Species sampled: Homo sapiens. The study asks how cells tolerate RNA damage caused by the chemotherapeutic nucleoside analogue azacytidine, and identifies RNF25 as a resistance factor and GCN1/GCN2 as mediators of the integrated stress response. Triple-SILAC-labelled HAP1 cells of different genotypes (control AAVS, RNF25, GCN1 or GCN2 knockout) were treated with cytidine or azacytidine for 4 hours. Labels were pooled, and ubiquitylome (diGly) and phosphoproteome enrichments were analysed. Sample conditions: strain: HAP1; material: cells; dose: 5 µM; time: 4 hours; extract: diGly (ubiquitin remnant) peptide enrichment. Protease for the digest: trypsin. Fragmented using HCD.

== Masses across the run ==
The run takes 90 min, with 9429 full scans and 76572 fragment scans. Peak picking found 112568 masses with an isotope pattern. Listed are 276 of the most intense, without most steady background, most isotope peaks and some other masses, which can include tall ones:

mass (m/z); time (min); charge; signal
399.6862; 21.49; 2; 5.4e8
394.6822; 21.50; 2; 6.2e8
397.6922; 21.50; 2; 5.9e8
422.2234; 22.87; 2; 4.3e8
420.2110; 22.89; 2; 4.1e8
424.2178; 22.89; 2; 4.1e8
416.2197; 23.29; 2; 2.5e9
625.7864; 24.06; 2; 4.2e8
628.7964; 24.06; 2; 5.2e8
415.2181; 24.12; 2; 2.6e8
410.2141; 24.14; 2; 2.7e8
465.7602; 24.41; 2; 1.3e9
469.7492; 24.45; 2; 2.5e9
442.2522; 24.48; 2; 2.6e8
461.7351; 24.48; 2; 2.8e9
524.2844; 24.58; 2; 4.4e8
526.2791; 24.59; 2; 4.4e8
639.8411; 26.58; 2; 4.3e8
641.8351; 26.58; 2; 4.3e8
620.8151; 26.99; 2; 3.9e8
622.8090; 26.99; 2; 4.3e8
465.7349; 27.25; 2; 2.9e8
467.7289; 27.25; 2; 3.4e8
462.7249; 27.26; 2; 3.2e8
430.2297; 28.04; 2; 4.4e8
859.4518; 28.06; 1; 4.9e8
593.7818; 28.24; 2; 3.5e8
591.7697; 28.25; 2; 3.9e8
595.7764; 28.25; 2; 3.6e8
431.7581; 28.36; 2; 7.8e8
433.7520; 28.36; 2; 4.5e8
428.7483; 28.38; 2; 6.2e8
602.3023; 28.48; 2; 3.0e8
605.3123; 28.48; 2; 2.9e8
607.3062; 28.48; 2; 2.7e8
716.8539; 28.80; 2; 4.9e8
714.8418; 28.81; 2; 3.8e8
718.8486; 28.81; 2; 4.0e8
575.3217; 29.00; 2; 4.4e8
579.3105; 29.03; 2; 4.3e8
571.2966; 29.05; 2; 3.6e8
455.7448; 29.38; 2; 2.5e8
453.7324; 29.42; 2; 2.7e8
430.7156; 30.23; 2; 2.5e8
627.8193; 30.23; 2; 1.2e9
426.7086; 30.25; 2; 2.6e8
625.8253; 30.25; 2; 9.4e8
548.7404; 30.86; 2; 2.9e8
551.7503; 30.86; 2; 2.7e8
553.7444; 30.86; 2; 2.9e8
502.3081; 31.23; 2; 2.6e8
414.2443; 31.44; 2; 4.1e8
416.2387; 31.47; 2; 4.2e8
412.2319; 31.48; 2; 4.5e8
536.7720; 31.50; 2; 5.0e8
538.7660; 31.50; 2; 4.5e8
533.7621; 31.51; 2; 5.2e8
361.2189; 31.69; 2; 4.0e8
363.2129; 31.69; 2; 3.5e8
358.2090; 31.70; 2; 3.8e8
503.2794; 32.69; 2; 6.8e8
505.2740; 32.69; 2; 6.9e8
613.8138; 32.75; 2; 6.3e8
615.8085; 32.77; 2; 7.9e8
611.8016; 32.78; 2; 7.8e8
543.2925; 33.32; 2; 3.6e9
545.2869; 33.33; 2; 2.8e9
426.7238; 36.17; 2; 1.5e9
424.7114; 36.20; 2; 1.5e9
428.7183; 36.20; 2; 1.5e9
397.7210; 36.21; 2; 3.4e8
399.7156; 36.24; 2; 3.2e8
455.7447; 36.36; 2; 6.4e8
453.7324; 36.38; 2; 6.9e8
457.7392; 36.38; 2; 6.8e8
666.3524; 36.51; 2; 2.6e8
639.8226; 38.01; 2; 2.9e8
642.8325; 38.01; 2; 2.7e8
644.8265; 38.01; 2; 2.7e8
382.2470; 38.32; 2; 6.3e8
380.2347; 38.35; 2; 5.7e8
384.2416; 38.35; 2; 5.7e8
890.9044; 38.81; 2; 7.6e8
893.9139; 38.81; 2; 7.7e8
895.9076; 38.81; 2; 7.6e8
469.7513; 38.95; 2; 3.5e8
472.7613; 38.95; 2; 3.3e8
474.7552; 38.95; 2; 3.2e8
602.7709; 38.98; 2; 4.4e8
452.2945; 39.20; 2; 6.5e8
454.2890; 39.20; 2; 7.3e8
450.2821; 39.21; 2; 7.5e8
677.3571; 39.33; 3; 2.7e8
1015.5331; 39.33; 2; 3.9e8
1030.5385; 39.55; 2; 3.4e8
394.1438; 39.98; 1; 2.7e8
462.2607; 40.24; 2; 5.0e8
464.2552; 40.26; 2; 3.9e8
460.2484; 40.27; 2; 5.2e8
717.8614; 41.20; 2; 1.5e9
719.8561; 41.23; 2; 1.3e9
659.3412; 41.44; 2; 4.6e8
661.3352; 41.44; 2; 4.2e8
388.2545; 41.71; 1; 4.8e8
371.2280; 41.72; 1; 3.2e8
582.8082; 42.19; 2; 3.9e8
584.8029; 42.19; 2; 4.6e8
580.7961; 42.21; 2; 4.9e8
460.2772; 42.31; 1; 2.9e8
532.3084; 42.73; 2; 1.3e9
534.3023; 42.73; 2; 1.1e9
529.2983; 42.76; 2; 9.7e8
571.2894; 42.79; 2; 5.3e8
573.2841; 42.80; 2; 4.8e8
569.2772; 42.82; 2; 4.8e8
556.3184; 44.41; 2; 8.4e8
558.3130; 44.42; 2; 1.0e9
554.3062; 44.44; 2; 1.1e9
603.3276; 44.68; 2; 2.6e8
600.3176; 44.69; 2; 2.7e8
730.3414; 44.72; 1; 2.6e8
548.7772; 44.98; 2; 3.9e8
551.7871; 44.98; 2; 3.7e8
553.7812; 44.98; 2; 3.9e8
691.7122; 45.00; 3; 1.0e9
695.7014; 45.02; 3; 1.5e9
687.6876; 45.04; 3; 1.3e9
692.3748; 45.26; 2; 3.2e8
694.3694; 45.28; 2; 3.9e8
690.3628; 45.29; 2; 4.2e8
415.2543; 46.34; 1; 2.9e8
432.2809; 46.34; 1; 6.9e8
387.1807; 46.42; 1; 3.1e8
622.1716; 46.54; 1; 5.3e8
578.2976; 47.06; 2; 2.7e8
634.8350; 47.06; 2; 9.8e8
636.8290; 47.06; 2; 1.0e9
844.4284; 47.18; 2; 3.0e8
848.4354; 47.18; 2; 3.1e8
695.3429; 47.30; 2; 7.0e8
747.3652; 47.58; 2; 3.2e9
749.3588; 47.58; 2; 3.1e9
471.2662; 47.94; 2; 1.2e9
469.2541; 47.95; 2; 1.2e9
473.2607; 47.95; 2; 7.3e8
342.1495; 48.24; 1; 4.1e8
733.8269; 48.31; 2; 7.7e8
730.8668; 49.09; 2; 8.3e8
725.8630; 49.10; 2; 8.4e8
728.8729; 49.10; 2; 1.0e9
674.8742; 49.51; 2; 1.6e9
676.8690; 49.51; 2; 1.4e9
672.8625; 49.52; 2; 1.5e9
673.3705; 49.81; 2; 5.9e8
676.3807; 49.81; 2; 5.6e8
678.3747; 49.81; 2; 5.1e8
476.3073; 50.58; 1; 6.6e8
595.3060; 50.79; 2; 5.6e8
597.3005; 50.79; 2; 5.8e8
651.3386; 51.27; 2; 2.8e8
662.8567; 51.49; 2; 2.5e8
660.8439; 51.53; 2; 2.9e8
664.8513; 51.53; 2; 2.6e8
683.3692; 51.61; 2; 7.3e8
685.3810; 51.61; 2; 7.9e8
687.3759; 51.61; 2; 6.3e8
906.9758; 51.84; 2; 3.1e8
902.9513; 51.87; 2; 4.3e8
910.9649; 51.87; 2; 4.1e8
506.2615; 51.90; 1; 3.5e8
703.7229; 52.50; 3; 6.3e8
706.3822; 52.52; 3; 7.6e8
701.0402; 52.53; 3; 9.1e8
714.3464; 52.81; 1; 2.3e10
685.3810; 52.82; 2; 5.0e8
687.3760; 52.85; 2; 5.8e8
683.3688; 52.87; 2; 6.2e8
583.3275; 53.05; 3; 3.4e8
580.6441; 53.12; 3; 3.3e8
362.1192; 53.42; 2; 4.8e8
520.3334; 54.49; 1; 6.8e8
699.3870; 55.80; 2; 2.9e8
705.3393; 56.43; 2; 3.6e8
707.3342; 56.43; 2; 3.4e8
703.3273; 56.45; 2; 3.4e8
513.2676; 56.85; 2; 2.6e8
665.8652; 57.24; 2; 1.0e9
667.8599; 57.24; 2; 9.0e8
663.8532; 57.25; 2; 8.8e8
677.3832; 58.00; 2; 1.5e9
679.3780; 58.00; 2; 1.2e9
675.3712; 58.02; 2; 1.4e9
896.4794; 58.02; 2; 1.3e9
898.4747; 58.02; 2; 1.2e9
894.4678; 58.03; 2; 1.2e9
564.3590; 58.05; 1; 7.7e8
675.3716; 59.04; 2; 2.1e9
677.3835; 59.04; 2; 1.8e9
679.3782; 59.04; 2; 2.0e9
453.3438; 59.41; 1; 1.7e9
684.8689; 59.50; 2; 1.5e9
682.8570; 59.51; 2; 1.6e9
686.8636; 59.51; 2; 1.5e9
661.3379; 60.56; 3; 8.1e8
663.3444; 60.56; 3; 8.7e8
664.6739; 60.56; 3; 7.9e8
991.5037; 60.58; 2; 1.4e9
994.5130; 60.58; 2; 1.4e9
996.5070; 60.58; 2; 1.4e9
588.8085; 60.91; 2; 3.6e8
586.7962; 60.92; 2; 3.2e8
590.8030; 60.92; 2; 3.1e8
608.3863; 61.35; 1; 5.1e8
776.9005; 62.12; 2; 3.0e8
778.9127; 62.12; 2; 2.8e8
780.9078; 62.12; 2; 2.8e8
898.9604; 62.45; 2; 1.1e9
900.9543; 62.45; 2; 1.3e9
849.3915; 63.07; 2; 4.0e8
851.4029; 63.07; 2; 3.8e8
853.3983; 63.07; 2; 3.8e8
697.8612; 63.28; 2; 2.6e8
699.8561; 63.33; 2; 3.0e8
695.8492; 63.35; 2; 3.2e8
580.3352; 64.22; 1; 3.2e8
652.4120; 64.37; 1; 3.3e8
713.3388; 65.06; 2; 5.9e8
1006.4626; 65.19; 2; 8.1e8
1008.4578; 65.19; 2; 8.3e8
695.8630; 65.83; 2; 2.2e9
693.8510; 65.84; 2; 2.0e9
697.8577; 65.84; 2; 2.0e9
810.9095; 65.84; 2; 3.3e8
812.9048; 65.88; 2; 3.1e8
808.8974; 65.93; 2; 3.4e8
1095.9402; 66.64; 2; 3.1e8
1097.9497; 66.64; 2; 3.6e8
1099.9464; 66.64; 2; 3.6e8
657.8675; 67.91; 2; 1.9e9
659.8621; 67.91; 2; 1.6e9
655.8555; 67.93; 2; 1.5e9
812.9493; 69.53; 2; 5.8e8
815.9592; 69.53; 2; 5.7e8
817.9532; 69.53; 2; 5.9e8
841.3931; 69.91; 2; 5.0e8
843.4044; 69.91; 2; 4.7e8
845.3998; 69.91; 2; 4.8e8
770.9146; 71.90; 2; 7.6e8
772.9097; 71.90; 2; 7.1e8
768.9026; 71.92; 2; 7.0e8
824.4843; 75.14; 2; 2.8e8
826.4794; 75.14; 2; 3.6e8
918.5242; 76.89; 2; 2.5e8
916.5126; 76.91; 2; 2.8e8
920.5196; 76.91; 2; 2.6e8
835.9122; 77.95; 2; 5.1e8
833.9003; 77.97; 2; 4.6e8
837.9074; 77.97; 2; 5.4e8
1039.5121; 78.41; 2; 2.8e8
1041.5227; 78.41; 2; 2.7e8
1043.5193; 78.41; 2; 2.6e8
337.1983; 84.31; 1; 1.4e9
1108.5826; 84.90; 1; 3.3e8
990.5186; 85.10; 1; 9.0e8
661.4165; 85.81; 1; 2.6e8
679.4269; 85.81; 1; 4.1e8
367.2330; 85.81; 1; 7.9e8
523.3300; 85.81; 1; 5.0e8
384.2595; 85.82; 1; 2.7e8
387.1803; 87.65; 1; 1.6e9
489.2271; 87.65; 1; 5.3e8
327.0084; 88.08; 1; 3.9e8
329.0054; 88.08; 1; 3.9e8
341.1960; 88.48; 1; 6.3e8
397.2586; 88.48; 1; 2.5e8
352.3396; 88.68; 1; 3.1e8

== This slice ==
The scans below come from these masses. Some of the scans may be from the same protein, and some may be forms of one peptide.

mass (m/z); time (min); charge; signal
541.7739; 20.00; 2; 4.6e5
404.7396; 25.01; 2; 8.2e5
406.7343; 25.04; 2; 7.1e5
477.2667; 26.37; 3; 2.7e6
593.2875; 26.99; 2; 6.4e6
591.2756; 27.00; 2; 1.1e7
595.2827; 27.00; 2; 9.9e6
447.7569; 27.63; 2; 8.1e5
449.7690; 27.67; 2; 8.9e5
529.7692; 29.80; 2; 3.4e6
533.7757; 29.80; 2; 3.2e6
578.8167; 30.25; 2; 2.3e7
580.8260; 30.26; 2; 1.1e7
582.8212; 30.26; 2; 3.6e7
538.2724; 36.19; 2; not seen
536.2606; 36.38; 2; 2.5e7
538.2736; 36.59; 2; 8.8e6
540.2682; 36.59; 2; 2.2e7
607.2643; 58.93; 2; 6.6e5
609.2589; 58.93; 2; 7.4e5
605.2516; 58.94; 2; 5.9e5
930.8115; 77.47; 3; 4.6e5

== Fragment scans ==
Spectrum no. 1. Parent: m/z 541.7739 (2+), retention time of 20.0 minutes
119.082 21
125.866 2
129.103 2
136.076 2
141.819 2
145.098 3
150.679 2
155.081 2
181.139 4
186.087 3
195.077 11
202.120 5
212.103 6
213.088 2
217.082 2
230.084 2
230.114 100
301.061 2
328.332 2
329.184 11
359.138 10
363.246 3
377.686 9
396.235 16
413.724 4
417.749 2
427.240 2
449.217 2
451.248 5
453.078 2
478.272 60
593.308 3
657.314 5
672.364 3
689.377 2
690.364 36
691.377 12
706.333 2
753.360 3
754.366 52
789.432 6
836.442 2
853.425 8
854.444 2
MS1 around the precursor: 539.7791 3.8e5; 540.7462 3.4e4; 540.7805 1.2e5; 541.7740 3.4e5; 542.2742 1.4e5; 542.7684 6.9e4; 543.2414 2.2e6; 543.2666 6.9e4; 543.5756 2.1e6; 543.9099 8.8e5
Peak assignments: y4 at 396.235 | y7 +GGM[+15.9949] at 657.314 | y8 +P at 754.366 | y8^2+ at 377.686 | y9 +V at 853.425 | b2 +TQ at 230.114 | b3 +V at 329.184 | y8-CH4SO at 690.364 | y9-CH4SO at 789.432 | b2-H2O at 212.103 | b2-NH3 at 213.088 | a2 at 202.120 | PG internal at 155.081 | PGGM[+15.9949] internal at 359.138
Top candidate: TQVPGGM[+15.9949]PGSK[+8.0142]
Conf.: low
Protein: Zinc finger protein 516 (ZNF516, Q92618), if the peptide is right

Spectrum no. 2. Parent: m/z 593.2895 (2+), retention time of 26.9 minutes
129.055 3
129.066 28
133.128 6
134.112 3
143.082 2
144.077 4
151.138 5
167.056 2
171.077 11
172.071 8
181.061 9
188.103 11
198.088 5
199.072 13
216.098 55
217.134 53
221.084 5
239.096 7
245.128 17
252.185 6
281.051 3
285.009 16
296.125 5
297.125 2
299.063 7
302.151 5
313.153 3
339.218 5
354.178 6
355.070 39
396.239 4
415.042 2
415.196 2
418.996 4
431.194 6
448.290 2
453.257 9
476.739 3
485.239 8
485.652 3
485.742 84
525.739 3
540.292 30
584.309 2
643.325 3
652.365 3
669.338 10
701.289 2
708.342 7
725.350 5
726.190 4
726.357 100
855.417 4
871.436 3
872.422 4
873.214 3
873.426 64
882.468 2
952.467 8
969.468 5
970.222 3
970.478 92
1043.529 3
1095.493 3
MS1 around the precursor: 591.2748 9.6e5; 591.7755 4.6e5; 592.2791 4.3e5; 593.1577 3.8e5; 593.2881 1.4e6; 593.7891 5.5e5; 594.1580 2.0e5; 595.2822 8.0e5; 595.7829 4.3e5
Peak assignments: y1 +K[+4.0251] at 151.138 | y2 +T at 252.185 | y3 +S at 339.218 | y4 +G at 396.239 | y5 +G at 453.257 | y6 +S at 540.292 | y7 +E at 669.338 | y8 +G at 726.357 | y9 +F at 873.426 | y10 +P at 970.478 | y10^2+ at 485.742 | b2 +TN at 216.098 | b3 +P at 313.153 | y1-H2O at 133.128 | y1-NH3 at 134.112 | y8-H2O at 708.342 | y9-H2O at 855.417 | y10-H2O at 952.467 | y10-H2O^2+ at 476.739 | b2-H2O at 198.088 | b2-NH3 at 199.072 | b3-NH3 at 296.125 | a2 at 188.103 | PF-CO internal at 217.134 | PF internal at 245.128 | PFG internal at 302.151 | PFGE internal at 431.194
Top candidate: TNPFGESGGSTK[+4.0251]
Conf.: high
Protein: DCC-interacting protein 13-alpha (APPL1, Q9UKG1)

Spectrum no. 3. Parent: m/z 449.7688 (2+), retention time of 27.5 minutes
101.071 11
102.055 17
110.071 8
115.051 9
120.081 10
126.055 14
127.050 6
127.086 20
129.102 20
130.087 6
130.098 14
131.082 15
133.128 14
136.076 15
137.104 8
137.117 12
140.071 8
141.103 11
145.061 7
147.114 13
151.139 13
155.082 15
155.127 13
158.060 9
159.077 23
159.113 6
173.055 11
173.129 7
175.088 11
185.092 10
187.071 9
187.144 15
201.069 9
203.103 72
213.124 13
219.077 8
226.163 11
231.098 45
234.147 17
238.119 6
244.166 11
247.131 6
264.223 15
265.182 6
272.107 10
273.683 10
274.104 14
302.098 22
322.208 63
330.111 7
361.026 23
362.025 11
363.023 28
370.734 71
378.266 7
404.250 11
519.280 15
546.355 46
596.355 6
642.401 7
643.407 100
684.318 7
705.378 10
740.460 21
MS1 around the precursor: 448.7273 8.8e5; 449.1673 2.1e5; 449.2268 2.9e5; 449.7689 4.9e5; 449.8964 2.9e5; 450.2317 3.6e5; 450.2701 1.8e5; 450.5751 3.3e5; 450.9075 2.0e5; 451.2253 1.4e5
Peak assignments: y1 +K[+4.0251] at 151.139 | y3 +GG at 265.182 | y4 +L at 378.266 | y6 +PA at 546.355 | y6^2+ at 273.683 | y7 +P at 643.407 | y7^2+ at 322.208 | y8 +P at 740.460 | y8^2+ at 370.734 | b2 +TG at 159.077 | y1-H2O at 133.128 | b3-H2O at 238.119 | a2 at 131.082
Top candidate: TGPPPALGGK[+4.0251]
Conf.: high
Protein: Zinc finger protein 516 (ZNF516, Q92618)

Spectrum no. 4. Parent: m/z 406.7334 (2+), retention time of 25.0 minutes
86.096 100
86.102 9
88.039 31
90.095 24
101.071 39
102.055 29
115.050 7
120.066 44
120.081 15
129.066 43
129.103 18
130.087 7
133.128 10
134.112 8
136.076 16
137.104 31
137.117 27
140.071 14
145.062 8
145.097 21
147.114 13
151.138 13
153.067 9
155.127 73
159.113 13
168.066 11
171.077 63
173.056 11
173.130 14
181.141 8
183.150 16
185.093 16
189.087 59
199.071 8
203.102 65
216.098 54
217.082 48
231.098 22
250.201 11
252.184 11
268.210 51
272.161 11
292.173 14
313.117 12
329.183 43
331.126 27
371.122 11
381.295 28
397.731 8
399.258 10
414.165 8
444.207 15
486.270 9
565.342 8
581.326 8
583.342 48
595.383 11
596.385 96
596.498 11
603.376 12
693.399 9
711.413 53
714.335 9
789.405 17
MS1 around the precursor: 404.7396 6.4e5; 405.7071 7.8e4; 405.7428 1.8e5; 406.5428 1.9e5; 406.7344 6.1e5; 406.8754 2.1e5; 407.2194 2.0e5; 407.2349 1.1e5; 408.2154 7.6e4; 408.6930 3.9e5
Peak assignments: y1 +K[+8.0142] at 155.127 | y2 +L at 268.210 | y3 +I at 381.295 | y5 +SQ at 596.385 | y6 +D at 711.413 | b2 +TD at 217.082 | y1-H2O at 137.117 | y2-H2O at 250.201 | y6-H2O at 693.399 | b2-H2O at 199.071 | b4-H2O at 414.165 | a2 at 189.087 | precursor-H2O^2+ at 397.731 | DSQ-H2O internal at 313.117 | SQI internal at 329.183 | DSQ internal at 331.126 | DSQI internal at 444.207 | immonium L/I at 86.096 | immonium D at 88.039 | immonium Q at 101.071
Top candidate: TDSQILK[+8.0142]
Conf.: low
Lower-ranked matches: TDSQLLK[+8.0142] - low
The I/L forms fit the peaks equally well.
Protein: Insulin receptor (INSR, P06213) (or a close relative)

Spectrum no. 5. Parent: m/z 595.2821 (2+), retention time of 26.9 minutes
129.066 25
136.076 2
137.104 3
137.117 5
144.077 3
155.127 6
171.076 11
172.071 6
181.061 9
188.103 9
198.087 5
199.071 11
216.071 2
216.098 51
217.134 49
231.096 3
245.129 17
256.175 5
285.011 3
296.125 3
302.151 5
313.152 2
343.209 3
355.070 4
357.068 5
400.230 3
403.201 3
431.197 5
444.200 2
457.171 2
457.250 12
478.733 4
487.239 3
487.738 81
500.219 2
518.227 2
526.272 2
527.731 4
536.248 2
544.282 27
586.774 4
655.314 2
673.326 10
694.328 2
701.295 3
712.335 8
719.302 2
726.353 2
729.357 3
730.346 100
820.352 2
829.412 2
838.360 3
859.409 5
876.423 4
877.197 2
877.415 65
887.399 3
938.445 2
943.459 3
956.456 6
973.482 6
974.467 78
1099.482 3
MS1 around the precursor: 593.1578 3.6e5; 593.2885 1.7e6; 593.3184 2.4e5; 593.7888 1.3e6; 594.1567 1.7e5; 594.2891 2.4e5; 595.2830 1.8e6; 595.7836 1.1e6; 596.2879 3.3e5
Relative to scan 2, this peptide measures about 3.99 Da heavier. Recurring here: scan 2's b2 and b3. Moved by the same mass: scan 2's y1 to 155.127, y2 to 256.175, y3 to 343.209, y4 to 400.230, y5 to 457.250.
Peak assignments: y1 +K[+8.0142] at 155.127 | y2 +T at 256.175 | y3 +S at 343.209 | y4 +G at 400.230 | y5 +G at 457.250 | y6 +S at 544.282 | y7 +E at 673.326 | y8 +G at 730.346 | y9 +F at 877.415 | y10 +P at 974.467 | y10^2+ at 487.738 | b2 +TN at 216.098 | b3 +P at 313.152 | y1-H2O at 137.117 | y6-H2O at 526.272 | y7-H2O at 655.314 | y8-H2O at 712.335 | y9-H2O at 859.409 | y10-H2O at 956.456 | y10-H2O^2+ at 478.733 | y11-NH3^2+ at 536.248 | b2-H2O at 198.087 | b2-NH3 at 199.071 | b3-NH3 at 296.125 | b5-NH3 at 500.219 | a2 at 188.103 | precursor-NH3^2+ at 586.774 | PF-CO internal at 217.134 | PF internal at 245.129 | PFG internal at 302.151 | PFGES internal at 518.227
Top candidate: TNPFGESGGSTK[+8.0142]
Conf.: high
Protein: DCC-interacting protein 13-alpha (APPL1, Q9UKG1)

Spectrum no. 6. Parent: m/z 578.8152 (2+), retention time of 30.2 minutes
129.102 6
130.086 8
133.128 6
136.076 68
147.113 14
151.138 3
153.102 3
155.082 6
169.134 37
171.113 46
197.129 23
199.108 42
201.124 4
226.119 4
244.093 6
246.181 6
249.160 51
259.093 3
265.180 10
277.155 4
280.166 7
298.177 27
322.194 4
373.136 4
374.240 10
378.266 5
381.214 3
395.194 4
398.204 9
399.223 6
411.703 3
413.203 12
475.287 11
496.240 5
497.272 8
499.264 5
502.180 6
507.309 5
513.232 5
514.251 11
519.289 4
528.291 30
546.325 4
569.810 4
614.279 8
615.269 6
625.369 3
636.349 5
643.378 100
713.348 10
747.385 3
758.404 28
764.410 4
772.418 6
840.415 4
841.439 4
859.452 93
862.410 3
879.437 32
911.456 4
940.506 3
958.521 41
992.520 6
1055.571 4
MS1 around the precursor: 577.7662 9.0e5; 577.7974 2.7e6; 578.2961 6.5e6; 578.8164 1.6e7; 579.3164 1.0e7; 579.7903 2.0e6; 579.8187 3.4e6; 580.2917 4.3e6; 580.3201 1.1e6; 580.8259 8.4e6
Peak assignments: y1 +K at 147.113 | y2 +V at 246.181 | y4 +GA at 374.240 | y5 +T at 475.287 | y6 +A at 546.325 | y7 +P at 643.378 | y7^2+ at 322.194 | y8 +D at 758.404 | y9 +T at 859.452 | y10 +V at 958.521 | y11 +P at 1055.571 | y11^2+ at 528.291 | b2 +TP at 199.108 | b3 +V at 298.177 | b4 +T at 399.223 | b5 +D at 514.251 | b9 at 840.415 | y1-H2O at 129.102 | y1-NH3 at 130.086 | y7-H2O at 625.369 | y9-H2O at 841.439 | y10-H2O at 940.506 | y11-H2O^2+ at 519.289 | b3-H2O at 280.166 | b4-H2O at 381.214 | b5-H2O at 496.240 | a2 at 171.113 | precursor-H2O^2+ at 569.810 | PV-CO internal at 169.134 | PV internal at 197.129 | VT internal at 201.124 | PATGA internal at 398.204 | PVTD internal at 413.203 | PATGAV internal at 497.272
Top candidate: TPVTDPATGAVK
Conf.: high
Protein: Very long-chain specific acyl-CoA dehydrogenase, mitochondrial (ACADVL, P49748)

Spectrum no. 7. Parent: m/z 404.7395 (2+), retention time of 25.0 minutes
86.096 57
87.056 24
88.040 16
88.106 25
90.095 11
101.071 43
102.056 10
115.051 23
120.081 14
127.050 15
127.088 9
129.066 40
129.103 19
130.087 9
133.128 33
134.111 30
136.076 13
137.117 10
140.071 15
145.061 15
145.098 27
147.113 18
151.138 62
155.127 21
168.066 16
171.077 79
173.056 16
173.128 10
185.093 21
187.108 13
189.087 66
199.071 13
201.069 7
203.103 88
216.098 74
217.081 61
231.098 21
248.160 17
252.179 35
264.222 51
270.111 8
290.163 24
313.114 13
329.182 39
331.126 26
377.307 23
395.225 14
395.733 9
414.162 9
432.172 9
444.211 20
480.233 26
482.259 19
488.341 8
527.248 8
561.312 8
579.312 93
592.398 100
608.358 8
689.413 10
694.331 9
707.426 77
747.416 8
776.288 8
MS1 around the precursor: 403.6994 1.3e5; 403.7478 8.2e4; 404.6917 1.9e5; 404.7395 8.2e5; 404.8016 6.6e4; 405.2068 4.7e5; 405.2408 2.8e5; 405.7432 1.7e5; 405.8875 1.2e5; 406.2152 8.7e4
Peak assignments: y1 +K[+4.0251] at 151.138 | y2 +L at 264.222 | y3 +I at 377.307 | y5 +SQ at 592.398 | y6 +D at 707.426 | b2 +TD at 217.081 | b4 +SQ at 432.172 | y1-H2O at 133.128 | y1-NH3 at 134.111 | y4-NH3 at 488.341 | y6-H2O at 689.413 | b2-H2O at 199.071 | b4-H2O at 414.162 | b5-H2O at 527.248 | a2 at 189.087 | precursor-H2O^2+ at 395.733 | DSQ-H2O internal at 313.114 | SQI internal at 329.182 | DSQ internal at 331.126 | DSQI internal at 444.211 | immonium L/I at 86.096 | immonium D at 88.040 | immonium Q at 101.071
Top candidate: TDSQILK[+4.0251]
Conf.: low
Lower-ranked matches: TDSQLLK[+4.0251] - low
The I/L forms fit the peaks equally well.
Protein: Insulin receptor (INSR, P06213) (or a close relative)

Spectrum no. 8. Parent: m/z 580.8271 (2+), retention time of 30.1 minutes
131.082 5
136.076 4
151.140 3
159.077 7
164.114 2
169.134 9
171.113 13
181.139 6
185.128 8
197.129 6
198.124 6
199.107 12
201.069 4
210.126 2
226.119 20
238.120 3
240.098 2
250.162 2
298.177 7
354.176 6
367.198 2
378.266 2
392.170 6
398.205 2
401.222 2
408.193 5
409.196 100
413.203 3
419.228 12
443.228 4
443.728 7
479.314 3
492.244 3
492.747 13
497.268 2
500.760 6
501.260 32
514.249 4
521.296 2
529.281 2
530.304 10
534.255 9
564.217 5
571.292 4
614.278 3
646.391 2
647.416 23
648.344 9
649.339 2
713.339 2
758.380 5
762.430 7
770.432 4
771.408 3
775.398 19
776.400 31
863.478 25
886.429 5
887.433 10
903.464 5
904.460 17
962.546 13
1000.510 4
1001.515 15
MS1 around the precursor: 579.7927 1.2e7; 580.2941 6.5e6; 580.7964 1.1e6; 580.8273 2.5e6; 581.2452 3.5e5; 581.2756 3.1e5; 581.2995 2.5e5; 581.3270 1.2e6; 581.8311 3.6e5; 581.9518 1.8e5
Compared with scan 6, the neutral mass is about 4.02 Da heavier. Shared peaks include scan 6's b2, b3 and b5. Shifted by that mass: that scan's y1 to 151.140, y4 to 378.266, y5 to 479.314, y8 to 762.430, y9 to 863.478.
Peak assignments: y1 +K[+4.0251] at 151.140 | y4 +GAV at 378.266 | y5 +T at 479.314 | y8 +DPA at 762.430 | y9 +T at 863.478 | y10 +V at 962.546 | y11^2+ +P at 530.304 | b2 +TP at 199.107 | b3 +V at 298.177 | b5 +TD at 514.249 | y11-H2O^2+ at 521.296 | a2 at 171.113
Top candidate: TPVTDPATGAVK[+4.0251]
Conf.: high
Protein: Very long-chain specific acyl-CoA dehydrogenase, mitochondrial (ACADVL, P49748)

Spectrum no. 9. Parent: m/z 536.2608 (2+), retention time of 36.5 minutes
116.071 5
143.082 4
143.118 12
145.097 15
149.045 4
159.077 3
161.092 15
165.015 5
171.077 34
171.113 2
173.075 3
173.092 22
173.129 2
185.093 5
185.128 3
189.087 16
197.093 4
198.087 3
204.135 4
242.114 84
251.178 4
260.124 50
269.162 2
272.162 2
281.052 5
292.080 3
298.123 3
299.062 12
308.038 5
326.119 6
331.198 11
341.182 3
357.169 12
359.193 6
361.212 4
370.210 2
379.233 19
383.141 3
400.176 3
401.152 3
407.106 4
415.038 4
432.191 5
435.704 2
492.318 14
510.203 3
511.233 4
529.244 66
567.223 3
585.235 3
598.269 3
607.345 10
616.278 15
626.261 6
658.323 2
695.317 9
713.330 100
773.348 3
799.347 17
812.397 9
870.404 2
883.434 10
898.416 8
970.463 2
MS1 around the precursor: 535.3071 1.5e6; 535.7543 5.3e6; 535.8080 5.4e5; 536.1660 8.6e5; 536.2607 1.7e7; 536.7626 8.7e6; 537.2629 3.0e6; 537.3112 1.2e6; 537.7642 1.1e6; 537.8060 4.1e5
Peak assignments: y2 +GK at 204.135 | y3 +C[+125.0477] at 432.191 | y4 +P at 529.244 | y5 +S at 616.278 | y6 +P at 713.330 | y6^2+ at 357.169 | y7 +V at 812.397 | y8 +A at 883.434 | y9 +S at 970.463 | b2 +TS at 189.087 | b3 +A at 260.124 | b4 +V at 359.193 | y4-H2O at 511.233 | y5-H2O at 598.269 | y6-H2O at 695.317 | b2-H2O at 171.077 | b3-H2O at 242.114 | b4-H2O at 341.182 | a2 at 161.092 | a4 at 331.198 | AV-CO internal at 143.118 | SA internal at 159.077 | AV internal at 171.113 | PS internal at 185.093 | PC[+125.0477]-CO internal at 298.123 | PC[+125.0477] internal at 326.119 | PC[+125.0477]G internal at 383.141 | PSPC[+125.0477] internal at 510.203 | PSPC[+125.0477]G internal at 567.223
Top candidate: TSAVPSPC[+125.0477]GK
Conf.: fairly high
Protein: Very long-chain specific acyl-CoA dehydrogenase, mitochondrial (ACADVL, P49748)

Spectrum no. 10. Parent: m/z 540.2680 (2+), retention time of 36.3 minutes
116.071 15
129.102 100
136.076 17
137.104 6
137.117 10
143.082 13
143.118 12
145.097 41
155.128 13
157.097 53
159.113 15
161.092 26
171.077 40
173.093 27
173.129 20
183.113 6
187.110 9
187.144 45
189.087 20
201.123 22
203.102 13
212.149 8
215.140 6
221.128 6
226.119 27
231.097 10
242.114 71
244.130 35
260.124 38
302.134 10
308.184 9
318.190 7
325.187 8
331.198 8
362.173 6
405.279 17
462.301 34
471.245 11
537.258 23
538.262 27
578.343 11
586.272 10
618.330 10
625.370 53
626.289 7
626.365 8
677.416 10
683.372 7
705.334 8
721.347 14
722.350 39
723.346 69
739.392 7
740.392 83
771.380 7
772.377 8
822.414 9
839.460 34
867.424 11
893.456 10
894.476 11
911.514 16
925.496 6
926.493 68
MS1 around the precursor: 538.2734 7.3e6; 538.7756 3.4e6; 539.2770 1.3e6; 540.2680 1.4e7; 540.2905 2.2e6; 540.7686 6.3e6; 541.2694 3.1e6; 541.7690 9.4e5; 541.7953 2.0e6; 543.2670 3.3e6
Against scan 9, this peptide measures about 8.01 Da heavier. Shared peaks include that scan's b2 and b3. Shifted by that mass: scan 9's y2 to 212.149, y4 to 537.258, y6 to 721.347.
Peak assignments: y1 +K[+8.0142] at 155.128 | y2 +G at 212.149 | y4 +PC[+125.0477] at 537.258 | y6 +PS at 721.347 | b2 +TS at 189.087 | b3 +A at 260.124 | y1-H2O at 137.117 | b2-H2O at 171.077 | b3-H2O at 242.114 | a2 at 161.092
Top candidate: TSAVPSPC[+125.0477]GK[+8.0142]
Conf.: fairly high
Protein: Very long-chain specific acyl-CoA dehydrogenase, mitochondrial (ACADVL, P49748)

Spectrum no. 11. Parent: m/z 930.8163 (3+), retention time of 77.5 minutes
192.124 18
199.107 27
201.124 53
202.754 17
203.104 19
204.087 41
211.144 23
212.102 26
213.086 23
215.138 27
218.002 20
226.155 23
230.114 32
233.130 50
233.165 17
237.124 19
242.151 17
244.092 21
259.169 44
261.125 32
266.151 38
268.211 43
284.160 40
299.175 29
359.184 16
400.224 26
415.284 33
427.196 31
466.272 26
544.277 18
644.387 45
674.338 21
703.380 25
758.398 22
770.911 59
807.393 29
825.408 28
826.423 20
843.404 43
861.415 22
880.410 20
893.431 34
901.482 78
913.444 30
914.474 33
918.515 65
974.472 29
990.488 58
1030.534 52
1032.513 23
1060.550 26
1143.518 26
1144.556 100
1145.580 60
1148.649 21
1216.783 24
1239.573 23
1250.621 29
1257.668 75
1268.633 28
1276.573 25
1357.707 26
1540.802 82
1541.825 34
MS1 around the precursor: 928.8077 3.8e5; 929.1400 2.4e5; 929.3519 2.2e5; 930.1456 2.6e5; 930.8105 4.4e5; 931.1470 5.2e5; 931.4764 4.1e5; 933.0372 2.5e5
Peak assignments: y2 +LK[+8.0142] at 268.211 | y3 +F at 415.284 | y5 +TQ at 644.387 | y7 +EQ at 901.482 | y8 +E at 1030.534 | y9 +N at 1144.556 | y10 +L at 1257.668 | y13 +PSV at 1540.802 | y13^2+ at 770.911 | y19^2+ at 1145.580 | b3 +GQL at 299.175 | b4 +T at 400.224 | b9 at 990.488 | b11 +PY at 1250.621 | b8-H2O at 825.408 | PSV-H2O internal at 266.151 | PSV internal at 284.160 | PYPSV internal at 544.277
Top candidate: GQLTTDQVFPYPSVLNEEQTQFLK[+8.0142]
Conf.: fairly high
Protein: Very long-chain specific acyl-CoA dehydrogenase, mitochondrial (ACADVL, P49748)

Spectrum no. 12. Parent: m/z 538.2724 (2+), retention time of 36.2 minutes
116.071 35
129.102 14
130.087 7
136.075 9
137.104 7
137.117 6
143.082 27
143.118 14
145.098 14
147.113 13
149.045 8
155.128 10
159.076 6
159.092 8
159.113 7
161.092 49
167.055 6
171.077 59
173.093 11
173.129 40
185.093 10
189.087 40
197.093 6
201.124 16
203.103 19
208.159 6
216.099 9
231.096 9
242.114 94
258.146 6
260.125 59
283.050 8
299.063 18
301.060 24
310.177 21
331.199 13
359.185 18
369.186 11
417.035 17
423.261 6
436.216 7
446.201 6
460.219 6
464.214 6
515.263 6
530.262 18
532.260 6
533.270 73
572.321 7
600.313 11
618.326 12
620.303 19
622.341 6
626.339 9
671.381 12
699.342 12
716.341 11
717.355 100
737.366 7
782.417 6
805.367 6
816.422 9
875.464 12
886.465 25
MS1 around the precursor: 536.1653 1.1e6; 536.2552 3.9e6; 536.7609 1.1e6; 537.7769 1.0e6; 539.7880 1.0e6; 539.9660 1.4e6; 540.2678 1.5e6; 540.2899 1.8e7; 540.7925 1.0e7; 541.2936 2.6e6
Compared with scan 9, this peptide measures about 4.02 Da heavier. The peaks in common include scan 9's b2 and b3. Moved by the same mass: scan 9's y2 to 208.159, y3 to 436.216, y4 to 533.270, y5 to 620.303, y6 to 717.355.
Peak assignments: y2 +GK[+4.0251] at 208.159 | y3 +C[+125.0477] at 436.216 | y4 +P at 533.270 | y5 +S at 620.303 | y6 +P at 717.355 | y6^2+ at 359.185 | y7 +V at 816.422 | b2 +TS at 189.087 | b3 +A at 260.125 | y4-H2O at 515.263 | y6-H2O at 699.342 | b2-H2O at 171.077 | b3-H2O at 242.114 | a2 at 161.092 | SA internal at 159.076 | PS internal at 185.093 | SAV internal at 258.146
Top candidate: TSAVPSPC[+125.0477]GK[+4.0251]
Conf.: fairly high
Protein: Very long-chain specific acyl-CoA dehydrogenase, mitochondrial (ACADVL, P49748)

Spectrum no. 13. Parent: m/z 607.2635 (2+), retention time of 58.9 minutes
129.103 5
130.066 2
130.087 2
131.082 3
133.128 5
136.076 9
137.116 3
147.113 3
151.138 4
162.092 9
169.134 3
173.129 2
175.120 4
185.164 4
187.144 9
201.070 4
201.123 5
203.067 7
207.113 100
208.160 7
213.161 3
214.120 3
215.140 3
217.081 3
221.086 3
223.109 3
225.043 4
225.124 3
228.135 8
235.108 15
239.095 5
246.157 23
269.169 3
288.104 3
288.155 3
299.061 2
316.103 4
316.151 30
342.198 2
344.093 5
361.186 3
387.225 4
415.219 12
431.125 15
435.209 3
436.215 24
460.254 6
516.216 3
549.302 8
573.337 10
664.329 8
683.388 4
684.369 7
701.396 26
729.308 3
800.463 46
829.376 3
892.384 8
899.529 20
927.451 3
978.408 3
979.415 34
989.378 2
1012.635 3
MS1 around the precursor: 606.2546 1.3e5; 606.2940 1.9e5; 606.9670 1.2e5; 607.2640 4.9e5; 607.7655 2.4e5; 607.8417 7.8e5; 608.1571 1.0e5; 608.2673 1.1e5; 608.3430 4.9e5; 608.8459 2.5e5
Peak assignments: y1 +K[+4.0251] at 151.138 | y2 +G at 208.160 | y3 +C[+125.0477] at 436.215 | y4 +I at 549.302 | y5 +D at 664.329 | y6 +C[+125.0477] at 892.384 | y7 +S at 979.415 | b2 +SF at 235.108 | y1-H2O at 133.128 | a2 at 207.113 | SC[+125.0477]D internal at 431.125
Top candidate: SFSC[+125.0477]DIC[+125.0477]GK[+4.0251]
Conf.: fairly high
Protein: Zinc finger and BTB domain-containing protein 10 (ZBTB10, Q96DT7)

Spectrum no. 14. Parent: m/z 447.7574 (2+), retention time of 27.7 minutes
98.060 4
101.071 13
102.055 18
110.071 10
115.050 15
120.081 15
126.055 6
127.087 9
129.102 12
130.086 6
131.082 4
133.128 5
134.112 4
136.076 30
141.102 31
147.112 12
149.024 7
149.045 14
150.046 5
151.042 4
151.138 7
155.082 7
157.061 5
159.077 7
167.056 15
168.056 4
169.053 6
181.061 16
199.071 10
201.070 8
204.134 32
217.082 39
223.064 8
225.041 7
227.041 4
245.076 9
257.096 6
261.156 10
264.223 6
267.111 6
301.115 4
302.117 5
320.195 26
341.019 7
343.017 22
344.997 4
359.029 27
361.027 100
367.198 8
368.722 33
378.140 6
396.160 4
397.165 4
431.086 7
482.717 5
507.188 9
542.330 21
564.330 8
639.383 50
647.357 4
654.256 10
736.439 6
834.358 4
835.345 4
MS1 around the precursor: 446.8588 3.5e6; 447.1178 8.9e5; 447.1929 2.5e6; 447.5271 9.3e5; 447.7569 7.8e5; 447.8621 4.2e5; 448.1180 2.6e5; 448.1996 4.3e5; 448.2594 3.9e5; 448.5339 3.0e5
Against scan 3, the neutral mass is about 4.02 Da lighter. The peaks in common include that scan's b2. Shifted by that mass, divided by the ion's charge: that scan's y1 to 147.112, y3 to 261.156, y6 to 542.330, y7 to 639.383, y7^2+ to 320.195.
Peak assignments: y1 +K at 147.112 | y2 +G at 204.134 | y3 +G at 261.156 | y6 +PAL at 542.330 | y7 +P at 639.383 | y7^2+ at 320.195 | y8 +P at 736.439 | y8^2+ at 368.722 | b2 +TG at 159.077 | y1-H2O at 129.102 | y1-NH3 at 130.086 | a2 at 131.082
Top candidate: TGPPPALGGK
Conf.: high
Protein: Zinc finger protein 516 (ZNF516, Q92618)

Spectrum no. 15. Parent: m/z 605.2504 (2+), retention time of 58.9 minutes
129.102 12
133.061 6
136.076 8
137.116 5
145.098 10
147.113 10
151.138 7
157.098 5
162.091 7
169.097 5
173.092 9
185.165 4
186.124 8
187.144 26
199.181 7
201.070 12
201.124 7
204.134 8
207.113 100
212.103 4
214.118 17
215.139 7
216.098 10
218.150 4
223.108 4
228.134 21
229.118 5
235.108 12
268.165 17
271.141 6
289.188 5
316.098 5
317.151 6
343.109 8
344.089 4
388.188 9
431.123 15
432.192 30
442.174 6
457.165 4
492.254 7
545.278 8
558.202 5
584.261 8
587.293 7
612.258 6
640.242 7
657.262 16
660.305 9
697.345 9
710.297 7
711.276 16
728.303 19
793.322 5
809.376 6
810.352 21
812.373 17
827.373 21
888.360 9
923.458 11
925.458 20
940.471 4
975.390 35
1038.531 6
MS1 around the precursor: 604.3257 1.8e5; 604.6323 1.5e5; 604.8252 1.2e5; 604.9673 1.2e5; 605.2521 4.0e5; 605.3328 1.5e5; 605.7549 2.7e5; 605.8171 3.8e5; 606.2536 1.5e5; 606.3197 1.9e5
Relative to scan 13, the neutral mass is about 4.03 Da lighter. Shared peaks include scan 13's b2. Moved by the same mass: that scan's y1 to 147.113, y2 to 204.134, y3 to 432.192, y4 to 545.278, y5 to 660.305.
Peak assignments: y1 +K at 147.113 | y2 +G at 204.134 | y3 +C[+125.0477] at 432.192 | y4 +I at 545.278 | y5 +D at 660.305 | y6 +C[+125.0477] at 888.360 | y7 +S at 975.390 | b2 +SF at 235.108 | y1-H2O at 129.102 | y2-H2O at 186.124 | a2 at 207.113 | SC[+125.0477]D internal at 431.123
Top candidate: SFSC[+125.0477]DIC[+125.0477]GK
Conf.: fairly high
Protein: Zinc finger and BTB domain-containing protein 10 (ZBTB10, Q96DT7)

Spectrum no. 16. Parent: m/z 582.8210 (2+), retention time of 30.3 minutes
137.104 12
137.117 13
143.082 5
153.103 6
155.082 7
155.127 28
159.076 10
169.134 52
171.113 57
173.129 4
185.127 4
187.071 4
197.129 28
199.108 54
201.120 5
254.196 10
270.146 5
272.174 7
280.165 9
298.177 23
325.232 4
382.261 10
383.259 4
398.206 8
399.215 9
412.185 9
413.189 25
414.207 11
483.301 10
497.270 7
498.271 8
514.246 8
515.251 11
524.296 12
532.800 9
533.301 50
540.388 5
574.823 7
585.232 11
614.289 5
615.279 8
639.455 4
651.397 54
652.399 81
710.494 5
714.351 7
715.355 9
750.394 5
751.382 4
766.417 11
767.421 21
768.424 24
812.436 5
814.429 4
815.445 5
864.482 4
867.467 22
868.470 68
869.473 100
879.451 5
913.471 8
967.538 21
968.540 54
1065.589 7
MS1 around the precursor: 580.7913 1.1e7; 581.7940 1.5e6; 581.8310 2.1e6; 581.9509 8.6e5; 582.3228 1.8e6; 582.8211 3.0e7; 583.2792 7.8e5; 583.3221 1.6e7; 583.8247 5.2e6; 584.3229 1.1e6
Relative to scan 6, the neutral mass is about 8.01 Da heavier. The peaks in common include scan 6's b2, b3 and b5. Shifted by that mass: that scan's y1 to 155.127, y2 to 254.196, y5 to 483.301, y7 to 651.397, y8 to 766.417.
Peak assignments: y1 +K[+8.0142] at 155.127 | y2 +V at 254.196 | y3 +A at 325.232 | y5 +TG at 483.301 | y7 +PA at 651.397 | y8 +D at 766.417 | y9 +T at 867.467 | b2 +TP at 199.108 | b3 +V at 298.177 | b5 +TD at 514.246 | y1-H2O at 137.117 | b3-H2O at 280.165 | a2 at 171.113 | PAT internal at 270.146 | PATGA internal at 398.206 | PATGAV internal at 497.270
Top candidate: TPVTDPATGAVK[+8.0142]
Conf.: high
Protein: Very long-chain specific acyl-CoA dehydrogenase, mitochondrial (ACADVL, P49748)

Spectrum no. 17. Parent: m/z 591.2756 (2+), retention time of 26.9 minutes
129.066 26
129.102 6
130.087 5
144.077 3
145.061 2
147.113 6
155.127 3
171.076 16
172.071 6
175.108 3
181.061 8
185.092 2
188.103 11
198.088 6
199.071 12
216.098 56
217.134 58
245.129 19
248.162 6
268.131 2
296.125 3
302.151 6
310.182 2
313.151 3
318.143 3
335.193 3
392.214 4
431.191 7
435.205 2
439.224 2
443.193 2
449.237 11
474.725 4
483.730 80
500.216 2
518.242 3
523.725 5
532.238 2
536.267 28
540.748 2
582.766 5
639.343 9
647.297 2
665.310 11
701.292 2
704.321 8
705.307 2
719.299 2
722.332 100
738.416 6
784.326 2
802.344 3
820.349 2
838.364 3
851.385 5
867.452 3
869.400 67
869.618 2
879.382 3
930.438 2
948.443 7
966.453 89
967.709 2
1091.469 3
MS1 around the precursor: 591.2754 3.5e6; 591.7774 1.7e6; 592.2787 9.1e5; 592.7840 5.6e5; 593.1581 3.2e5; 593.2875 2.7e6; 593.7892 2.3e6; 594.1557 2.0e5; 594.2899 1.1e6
Relative to scan 2, this peptide measures about 4.03 Da lighter. Shared peaks include that scan's b2 and b3. Moved by the same mass: scan 2's y1 to 147.113, y2 to 248.162, y3 to 335.193, y4 to 392.214, y5 to 449.237.
Peak assignments: y1 +K at 147.113 | y2 +T at 248.162 | y3 +S at 335.193 | y4 +G at 392.214 | y5 +G at 449.237 | y6 +S at 536.267 | y7 +E at 665.310 | y8 +G at 722.332 | y9 +F at 869.400 | y9^2+ at 435.205 | y10 +P at 966.453 | y10^2+ at 483.730 | y11^2+ +N at 540.748 | b2 +TN at 216.098 | b3 +P at 313.151 | y1-H2O at 129.102 | y1-NH3 at 130.087 | y7-H2O at 647.297 | y8-H2O at 704.321 | y8-NH3 at 705.307 | y9-H2O at 851.385 | y10-H2O at 948.443 | y10-H2O^2+ at 474.725 | y11-NH3^2+ at 532.238 | b2-H2O at 198.088 | b2-NH3 at 199.071 | b3-NH3 at 296.125 | b4-NH3 at 443.193 | b5-NH3 at 500.216 | a2 at 188.103 | precursor-NH3^2+ at 582.766 | SG internal at 145.061 | PF-CO internal at 217.134 | PF internal at 245.129 | PFG internal at 302.151 | PFGE internal at 431.191
Top candidate: TNPFGESGGSTK
Conf.: high
Protein: DCC-interacting protein 13-alpha (APPL1, Q9UKG1)

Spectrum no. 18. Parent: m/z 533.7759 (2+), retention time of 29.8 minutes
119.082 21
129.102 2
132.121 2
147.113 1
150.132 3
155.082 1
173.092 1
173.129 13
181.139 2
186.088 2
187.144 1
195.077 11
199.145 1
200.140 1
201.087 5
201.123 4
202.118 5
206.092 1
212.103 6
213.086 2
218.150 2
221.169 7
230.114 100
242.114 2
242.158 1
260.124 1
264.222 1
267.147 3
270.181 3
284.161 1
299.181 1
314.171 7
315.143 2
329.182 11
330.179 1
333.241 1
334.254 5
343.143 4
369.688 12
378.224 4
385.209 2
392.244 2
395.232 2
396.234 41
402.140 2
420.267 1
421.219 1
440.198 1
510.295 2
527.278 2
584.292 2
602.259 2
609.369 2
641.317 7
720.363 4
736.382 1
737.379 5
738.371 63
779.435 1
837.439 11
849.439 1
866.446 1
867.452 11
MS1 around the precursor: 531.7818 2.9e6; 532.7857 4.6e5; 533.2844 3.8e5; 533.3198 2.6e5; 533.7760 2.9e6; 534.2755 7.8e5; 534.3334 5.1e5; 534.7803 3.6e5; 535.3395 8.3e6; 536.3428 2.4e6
Peak assignments: y2 +SK[+8.0142] at 242.158 | y3 +G at 299.181 | y4 +P at 396.234 | y5 +M at 527.278 | y6 +G at 584.292 | y7 +G at 641.317 | y8 +P at 738.371 | y8^2+ at 369.688 | y9 +V at 837.439 | b2 +TQ at 230.114 | b3 +V at 329.182 | y4-H2O at 378.224 | y8-H2O at 720.363 | b2-H2O at 212.103 | b2-NH3 at 213.086 | a2 at 202.118 | PG internal at 155.082 | PGS internal at 242.114 | PGGM internal at 343.143 | PGGMP internal at 440.198
Top candidate: TQVPGGMPGSK[+8.0142]
Conf.: high
Protein: Zinc finger protein 516 (ZNF516, Q92618)

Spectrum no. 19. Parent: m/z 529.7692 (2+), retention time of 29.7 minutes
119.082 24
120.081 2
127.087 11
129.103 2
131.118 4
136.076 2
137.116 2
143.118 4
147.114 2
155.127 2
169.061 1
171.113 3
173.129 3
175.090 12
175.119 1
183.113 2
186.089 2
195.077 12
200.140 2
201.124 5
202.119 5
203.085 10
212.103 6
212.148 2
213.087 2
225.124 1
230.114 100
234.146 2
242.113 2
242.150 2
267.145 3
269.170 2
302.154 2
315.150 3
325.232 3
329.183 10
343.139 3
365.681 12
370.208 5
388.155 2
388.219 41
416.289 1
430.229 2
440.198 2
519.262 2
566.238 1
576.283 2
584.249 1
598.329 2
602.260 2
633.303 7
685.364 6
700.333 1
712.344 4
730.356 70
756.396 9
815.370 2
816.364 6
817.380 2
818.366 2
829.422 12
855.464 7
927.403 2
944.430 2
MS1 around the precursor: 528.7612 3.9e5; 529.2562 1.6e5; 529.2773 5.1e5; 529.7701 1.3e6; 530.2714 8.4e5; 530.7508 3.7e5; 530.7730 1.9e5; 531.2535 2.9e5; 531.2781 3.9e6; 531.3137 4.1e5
Compared with scan 18, the neutral mass is about 8.01 Da lighter. Shared peaks include scan 18's b2 and b3. Shifted by that mass: that scan's y2 to 234.146, y4 to 388.219, y5 to 519.262, y6 to 576.283, y7 to 633.303.
Peak assignments: y1 +K at 147.114 | y2 +S at 234.146 | y4 +PG at 388.219 | y5 +M at 519.262 | y6 +G at 576.283 | y7 +G at 633.303 | y8 +P at 730.356 | y8^2+ at 365.681 | y9 +V at 829.422 | b2 +TQ at 230.114 | b3 +V at 329.183 | y1-H2O at 129.103 | y4-H2O at 370.208 | y8-H2O at 712.344 | b2-H2O at 212.103 | b2-NH3 at 213.087 | a2 at 202.119 | PGS internal at 242.113 | PGGMP internal at 440.198
Top candidate: TQVPGGMPGSK
Conf.: high
Protein: Zinc finger protein 516 (ZNF516, Q92618)

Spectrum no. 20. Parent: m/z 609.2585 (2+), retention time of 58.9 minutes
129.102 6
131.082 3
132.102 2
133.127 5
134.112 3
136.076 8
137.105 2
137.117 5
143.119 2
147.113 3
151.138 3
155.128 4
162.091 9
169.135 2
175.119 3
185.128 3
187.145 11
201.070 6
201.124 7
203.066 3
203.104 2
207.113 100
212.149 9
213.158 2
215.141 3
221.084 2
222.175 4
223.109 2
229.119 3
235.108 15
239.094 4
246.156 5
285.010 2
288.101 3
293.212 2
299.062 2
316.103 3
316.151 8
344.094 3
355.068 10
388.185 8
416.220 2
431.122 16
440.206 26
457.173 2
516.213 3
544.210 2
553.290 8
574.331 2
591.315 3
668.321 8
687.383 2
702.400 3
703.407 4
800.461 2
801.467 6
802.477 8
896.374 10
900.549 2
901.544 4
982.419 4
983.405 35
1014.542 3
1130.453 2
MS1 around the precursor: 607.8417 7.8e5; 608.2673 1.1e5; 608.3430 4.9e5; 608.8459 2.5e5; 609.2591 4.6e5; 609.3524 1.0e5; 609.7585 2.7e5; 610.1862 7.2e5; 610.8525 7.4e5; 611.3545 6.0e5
Compared with scan 15, the neutral mass is about 8.02 Da heavier. Shared peaks include scan 15's b2. Shifted by that mass: scan 15's y1 to 155.128, y2 to 212.149, y3 to 440.206, y4 to 553.290, y5 to 668.321.
Peak assignments: y1 +K[+8.0142] at 155.128 | y2 +G at 212.149 | y3 +C[+125.0477] at 440.206 | y4 +I at 553.290 | y5 +D at 668.321 | y6 +C[+125.0477] at 896.374 | y7 +S at 983.405 | b2 +SF at 235.108 | y1-H2O at 137.117 | a2 at 207.113 | DI-CO internal at 201.124 | DI internal at 229.119 | C[+125.0477]D internal at 344.094 | SC[+125.0477]D internal at 431.122 | C[+125.0477]DI internal at 457.173 | SC[+125.0477]DI internal at 544.210
Top candidate: SFSC[+125.0477]DIC[+125.0477]GK[+8.0142]
Conf.: fairly high
Protein: Zinc finger and BTB domain-containing protein 10 (ZBTB10, Q96DT7)

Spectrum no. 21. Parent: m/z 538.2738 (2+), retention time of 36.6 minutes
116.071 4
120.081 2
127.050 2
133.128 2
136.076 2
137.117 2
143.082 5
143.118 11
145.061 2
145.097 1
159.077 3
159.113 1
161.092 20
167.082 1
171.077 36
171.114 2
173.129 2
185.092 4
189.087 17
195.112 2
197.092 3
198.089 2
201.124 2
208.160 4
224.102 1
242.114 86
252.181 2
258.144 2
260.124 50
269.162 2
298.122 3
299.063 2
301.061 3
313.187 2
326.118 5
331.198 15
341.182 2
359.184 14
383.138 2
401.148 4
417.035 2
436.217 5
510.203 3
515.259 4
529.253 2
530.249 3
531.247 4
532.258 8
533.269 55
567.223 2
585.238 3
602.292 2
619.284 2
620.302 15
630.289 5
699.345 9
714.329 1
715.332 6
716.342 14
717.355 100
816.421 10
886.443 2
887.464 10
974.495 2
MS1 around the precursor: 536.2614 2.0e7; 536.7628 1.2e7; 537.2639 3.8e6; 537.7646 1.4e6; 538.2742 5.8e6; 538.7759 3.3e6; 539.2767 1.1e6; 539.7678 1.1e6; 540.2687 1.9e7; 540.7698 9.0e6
Same precursor as scan 12 and at about the same time. Recurring here: scan 12's b3, y2, y3, y4, y5, y6, y6^2+ and y7.
Peak assignments: y2 +GK[+4.0251] at 208.160 | y3 +C[+125.0477] at 436.217 | y4 +P at 533.269 | y5 +S at 620.302 | y6 +P at 717.355 | y6^2+ at 359.184 | y7 +V at 816.421 | y8 +A at 887.464 | y9 +S at 974.495 | b2 +TS at 189.087 | b3 +A at 260.124 | y1-H2O at 133.128 | y4-H2O at 515.259 | y5-H2O at 602.292 | y6-H2O at 699.345 | b2-H2O at 171.077 | b3-H2O at 242.114 | b4-H2O at 341.182 | a2 at 161.092 | AV-CO internal at 143.118 | SA internal at 159.077 | PS-H2O internal at 167.082 | AV internal at 171.114 | PS internal at 185.092 | SAV internal at 258.144 | PC[+125.0477]-CO internal at 298.122 | PC[+125.0477] internal at 326.118 | PC[+125.0477]G internal at 383.138 | PSPC[+125.0477] internal at 510.203 | PSPC[+125.0477]G internal at 567.223
Top candidate: TSAVPSPC[+125.0477]GK[+4.0251]
Conf.: fairly high
Protein: Very long-chain specific acyl-CoA dehydrogenase, mitochondrial (ACADVL, P49748)

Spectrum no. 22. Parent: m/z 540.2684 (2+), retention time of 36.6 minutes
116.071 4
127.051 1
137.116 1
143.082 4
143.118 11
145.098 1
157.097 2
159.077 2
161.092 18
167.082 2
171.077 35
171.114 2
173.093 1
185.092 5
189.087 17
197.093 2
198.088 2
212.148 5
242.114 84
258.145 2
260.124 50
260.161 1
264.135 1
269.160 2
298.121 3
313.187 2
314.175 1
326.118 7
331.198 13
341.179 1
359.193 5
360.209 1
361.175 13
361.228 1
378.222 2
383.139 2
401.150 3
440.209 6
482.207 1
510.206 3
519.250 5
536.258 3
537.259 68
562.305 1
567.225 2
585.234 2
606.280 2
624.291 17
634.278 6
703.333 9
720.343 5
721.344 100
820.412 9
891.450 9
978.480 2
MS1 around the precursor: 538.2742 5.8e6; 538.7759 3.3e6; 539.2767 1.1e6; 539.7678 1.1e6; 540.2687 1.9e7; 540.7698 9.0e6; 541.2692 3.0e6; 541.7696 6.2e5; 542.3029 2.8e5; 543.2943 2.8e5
Same precursor as scan 10 and at about the same time. Recurring here: that scan's b2, b3, y2, y4 and y6.
Peak assignments: y2 +GK[+8.0142] at 212.148 | y3 +C[+125.0477] at 440.209 | y4 +P at 537.259 | y5 +S at 624.291 | y6 +P at 721.344 | y6^2+ at 361.175 | y7 +V at 820.412 | y8 +A at 891.450 | y9 +S at 978.480 | b2 +TS at 189.087 | b3 +A at 260.124 | b4 +V at 359.193 | y1-H2O at 137.116 | y4-H2O at 519.250 | y5-H2O at 606.280 | y6-H2O at 703.333 | b2-H2O at 171.077 | b3-H2O at 242.114 | b4-H2O at 341.179 | a2 at 161.092 | a4 at 331.198 | AV-CO internal at 143.118 | PS-CO internal at 157.097 | SA internal at 159.077 | PS-H2O internal at 167.082 | AV internal at 171.114 | PS internal at 185.092 | SAV internal at 258.145 | PC[+125.0477]-CO internal at 298.121 | PC[+125.0477] internal at 326.118 | PC[+125.0477]G internal at 383.139 | PSPC[+125.0477] internal at 510.206 | PSPC[+125.0477]G internal at 567.225
Top candidate: TSAVPSPC[+125.0477]GK[+8.0142]
Conf.: fairly high
Protein: Very long-chain specific acyl-CoA dehydrogenase, mitochondrial (ACADVL, P49748)

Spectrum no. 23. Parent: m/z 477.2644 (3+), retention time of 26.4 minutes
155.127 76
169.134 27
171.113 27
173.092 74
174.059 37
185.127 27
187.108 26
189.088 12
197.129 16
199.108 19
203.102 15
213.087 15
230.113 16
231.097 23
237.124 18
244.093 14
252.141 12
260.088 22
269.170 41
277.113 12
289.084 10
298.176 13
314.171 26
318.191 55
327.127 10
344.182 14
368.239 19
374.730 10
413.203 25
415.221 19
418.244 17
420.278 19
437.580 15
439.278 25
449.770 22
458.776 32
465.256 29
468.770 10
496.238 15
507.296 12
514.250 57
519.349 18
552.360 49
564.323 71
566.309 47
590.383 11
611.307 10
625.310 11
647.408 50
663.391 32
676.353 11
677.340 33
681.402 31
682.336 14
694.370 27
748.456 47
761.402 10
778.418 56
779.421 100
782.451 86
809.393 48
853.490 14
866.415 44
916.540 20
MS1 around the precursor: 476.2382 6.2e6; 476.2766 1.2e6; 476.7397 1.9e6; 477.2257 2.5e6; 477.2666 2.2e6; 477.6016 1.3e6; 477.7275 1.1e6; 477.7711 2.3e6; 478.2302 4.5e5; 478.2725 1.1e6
Against scan 16, the neutral mass is about 265.14 Da heavier. The peaks in common include scan 16's b2, b3, b5 and y1. Moved by the same mass: scan 16's y2 to 519.349 (y4 here), y3 to 590.383 (y5 here), y5 to 748.456 (y7 here), y7 to 916.540 (y9 here).
Peak assignments: y1 +K[+8.0142] at 155.127 | y3 +K[+8.0142]E at 420.278 | y4 +V at 519.349 | y5 +A at 590.383 | y6 +G at 647.408 | y7 +T at 748.456 | y7^2+ at 374.730 | y9 +PA at 916.540 | y9^2+ at 458.776 | b2 +TP at 199.108 | b3 +V at 298.176 | b5 +TD at 514.250 | b6 +P at 611.307 | b7 +A at 682.336 | y9-H2O^2+ at 449.770 | b5-H2O at 496.238 | a2 at 171.113 | ATG internal at 230.113 | PVTD internal at 413.203
Top candidate: TPVTDPATGAVK[+8.0142]EK[+8.0142]
Conf.: fairly high
Protein: Very long-chain specific acyl-CoA dehydrogenase, mitochondrial (ACADVL, P49748)

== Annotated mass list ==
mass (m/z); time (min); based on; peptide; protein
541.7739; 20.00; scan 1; TQVPGGM[+15.9949]PGSK[+8.0142] (uncertain); ZNF516, if the peptide is right
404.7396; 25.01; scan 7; TDSQILK[+4.0251] (I or L uncertain); INSR (or a close relative)
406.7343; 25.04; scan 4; TDSQILK[+8.0142] (I or L uncertain); INSR (or a close relative)
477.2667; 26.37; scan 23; TPVTDPATGAVK[+8.0142]EK[+8.0142]; ACADVL
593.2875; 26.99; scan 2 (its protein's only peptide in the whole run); TNPFGESGGSTK[+4.0251]; APPL1 (rests on one peptide)
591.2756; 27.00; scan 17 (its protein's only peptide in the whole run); TNPFGESGGSTK; APPL1 (rests on one peptide)
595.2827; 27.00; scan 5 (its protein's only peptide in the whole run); TNPFGESGGSTK[+8.0142]; APPL1 (rests on one peptide)
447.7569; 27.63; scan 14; TGPPPALGGK; ZNF516
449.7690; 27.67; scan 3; TGPPPALGGK[+4.0251]; ZNF516
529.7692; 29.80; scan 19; TQVPGGMPGSK; ZNF516
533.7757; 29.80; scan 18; TQVPGGMPGSK[+8.0142]; ZNF516
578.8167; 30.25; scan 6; TPVTDPATGAVK; ACADVL
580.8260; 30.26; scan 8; TPVTDPATGAVK[+4.0251]; ACADVL
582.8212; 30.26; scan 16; TPVTDPATGAVK[+8.0142]; ACADVL
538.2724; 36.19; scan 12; TSAVPSPC[+125.0477]GK[+4.0251]; ACADVL
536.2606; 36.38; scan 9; TSAVPSPC[+125.0477]GK; ACADVL
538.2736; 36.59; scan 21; TSAVPSPC[+125.0477]GK[+4.0251]; ACADVL
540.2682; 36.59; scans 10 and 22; TSAVPSPC[+125.0477]GK[+8.0142]; ACADVL
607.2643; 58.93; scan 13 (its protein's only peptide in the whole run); SFSC[+125.0477]DIC[+125.0477]GK[+4.0251]; ZBTB10 (rests on one peptide)
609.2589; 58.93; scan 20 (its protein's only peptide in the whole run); SFSC[+125.0477]DIC[+125.0477]GK[+8.0142]; ZBTB10 (rests on one peptide)
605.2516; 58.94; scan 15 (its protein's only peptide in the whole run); SFSC[+125.0477]DIC[+125.0477]GK; ZBTB10 (rests on one peptide)
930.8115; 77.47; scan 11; GQLTTDQVFPYPSVLNEEQTQFLK[+8.0142]; ACADVL

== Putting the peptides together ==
- Scans 3, 14, 18 and 19: 2 peptides of Zinc finger protein 516 (ZNF516, Q92618). These scans cover residues 816-825 and 838-848 of its 1163 residues. Scan 1 may belong here too.
- Scans 6, 8, 9, 10, 11, 12, 16, 21, 22 and 23: 4 peptides of Very long-chain specific acyl-CoA dehydrogenase, mitochondrial (ACADVL, P49748). These scans cover residues 80-103, 230-239 and 265-278 of its 655 residues.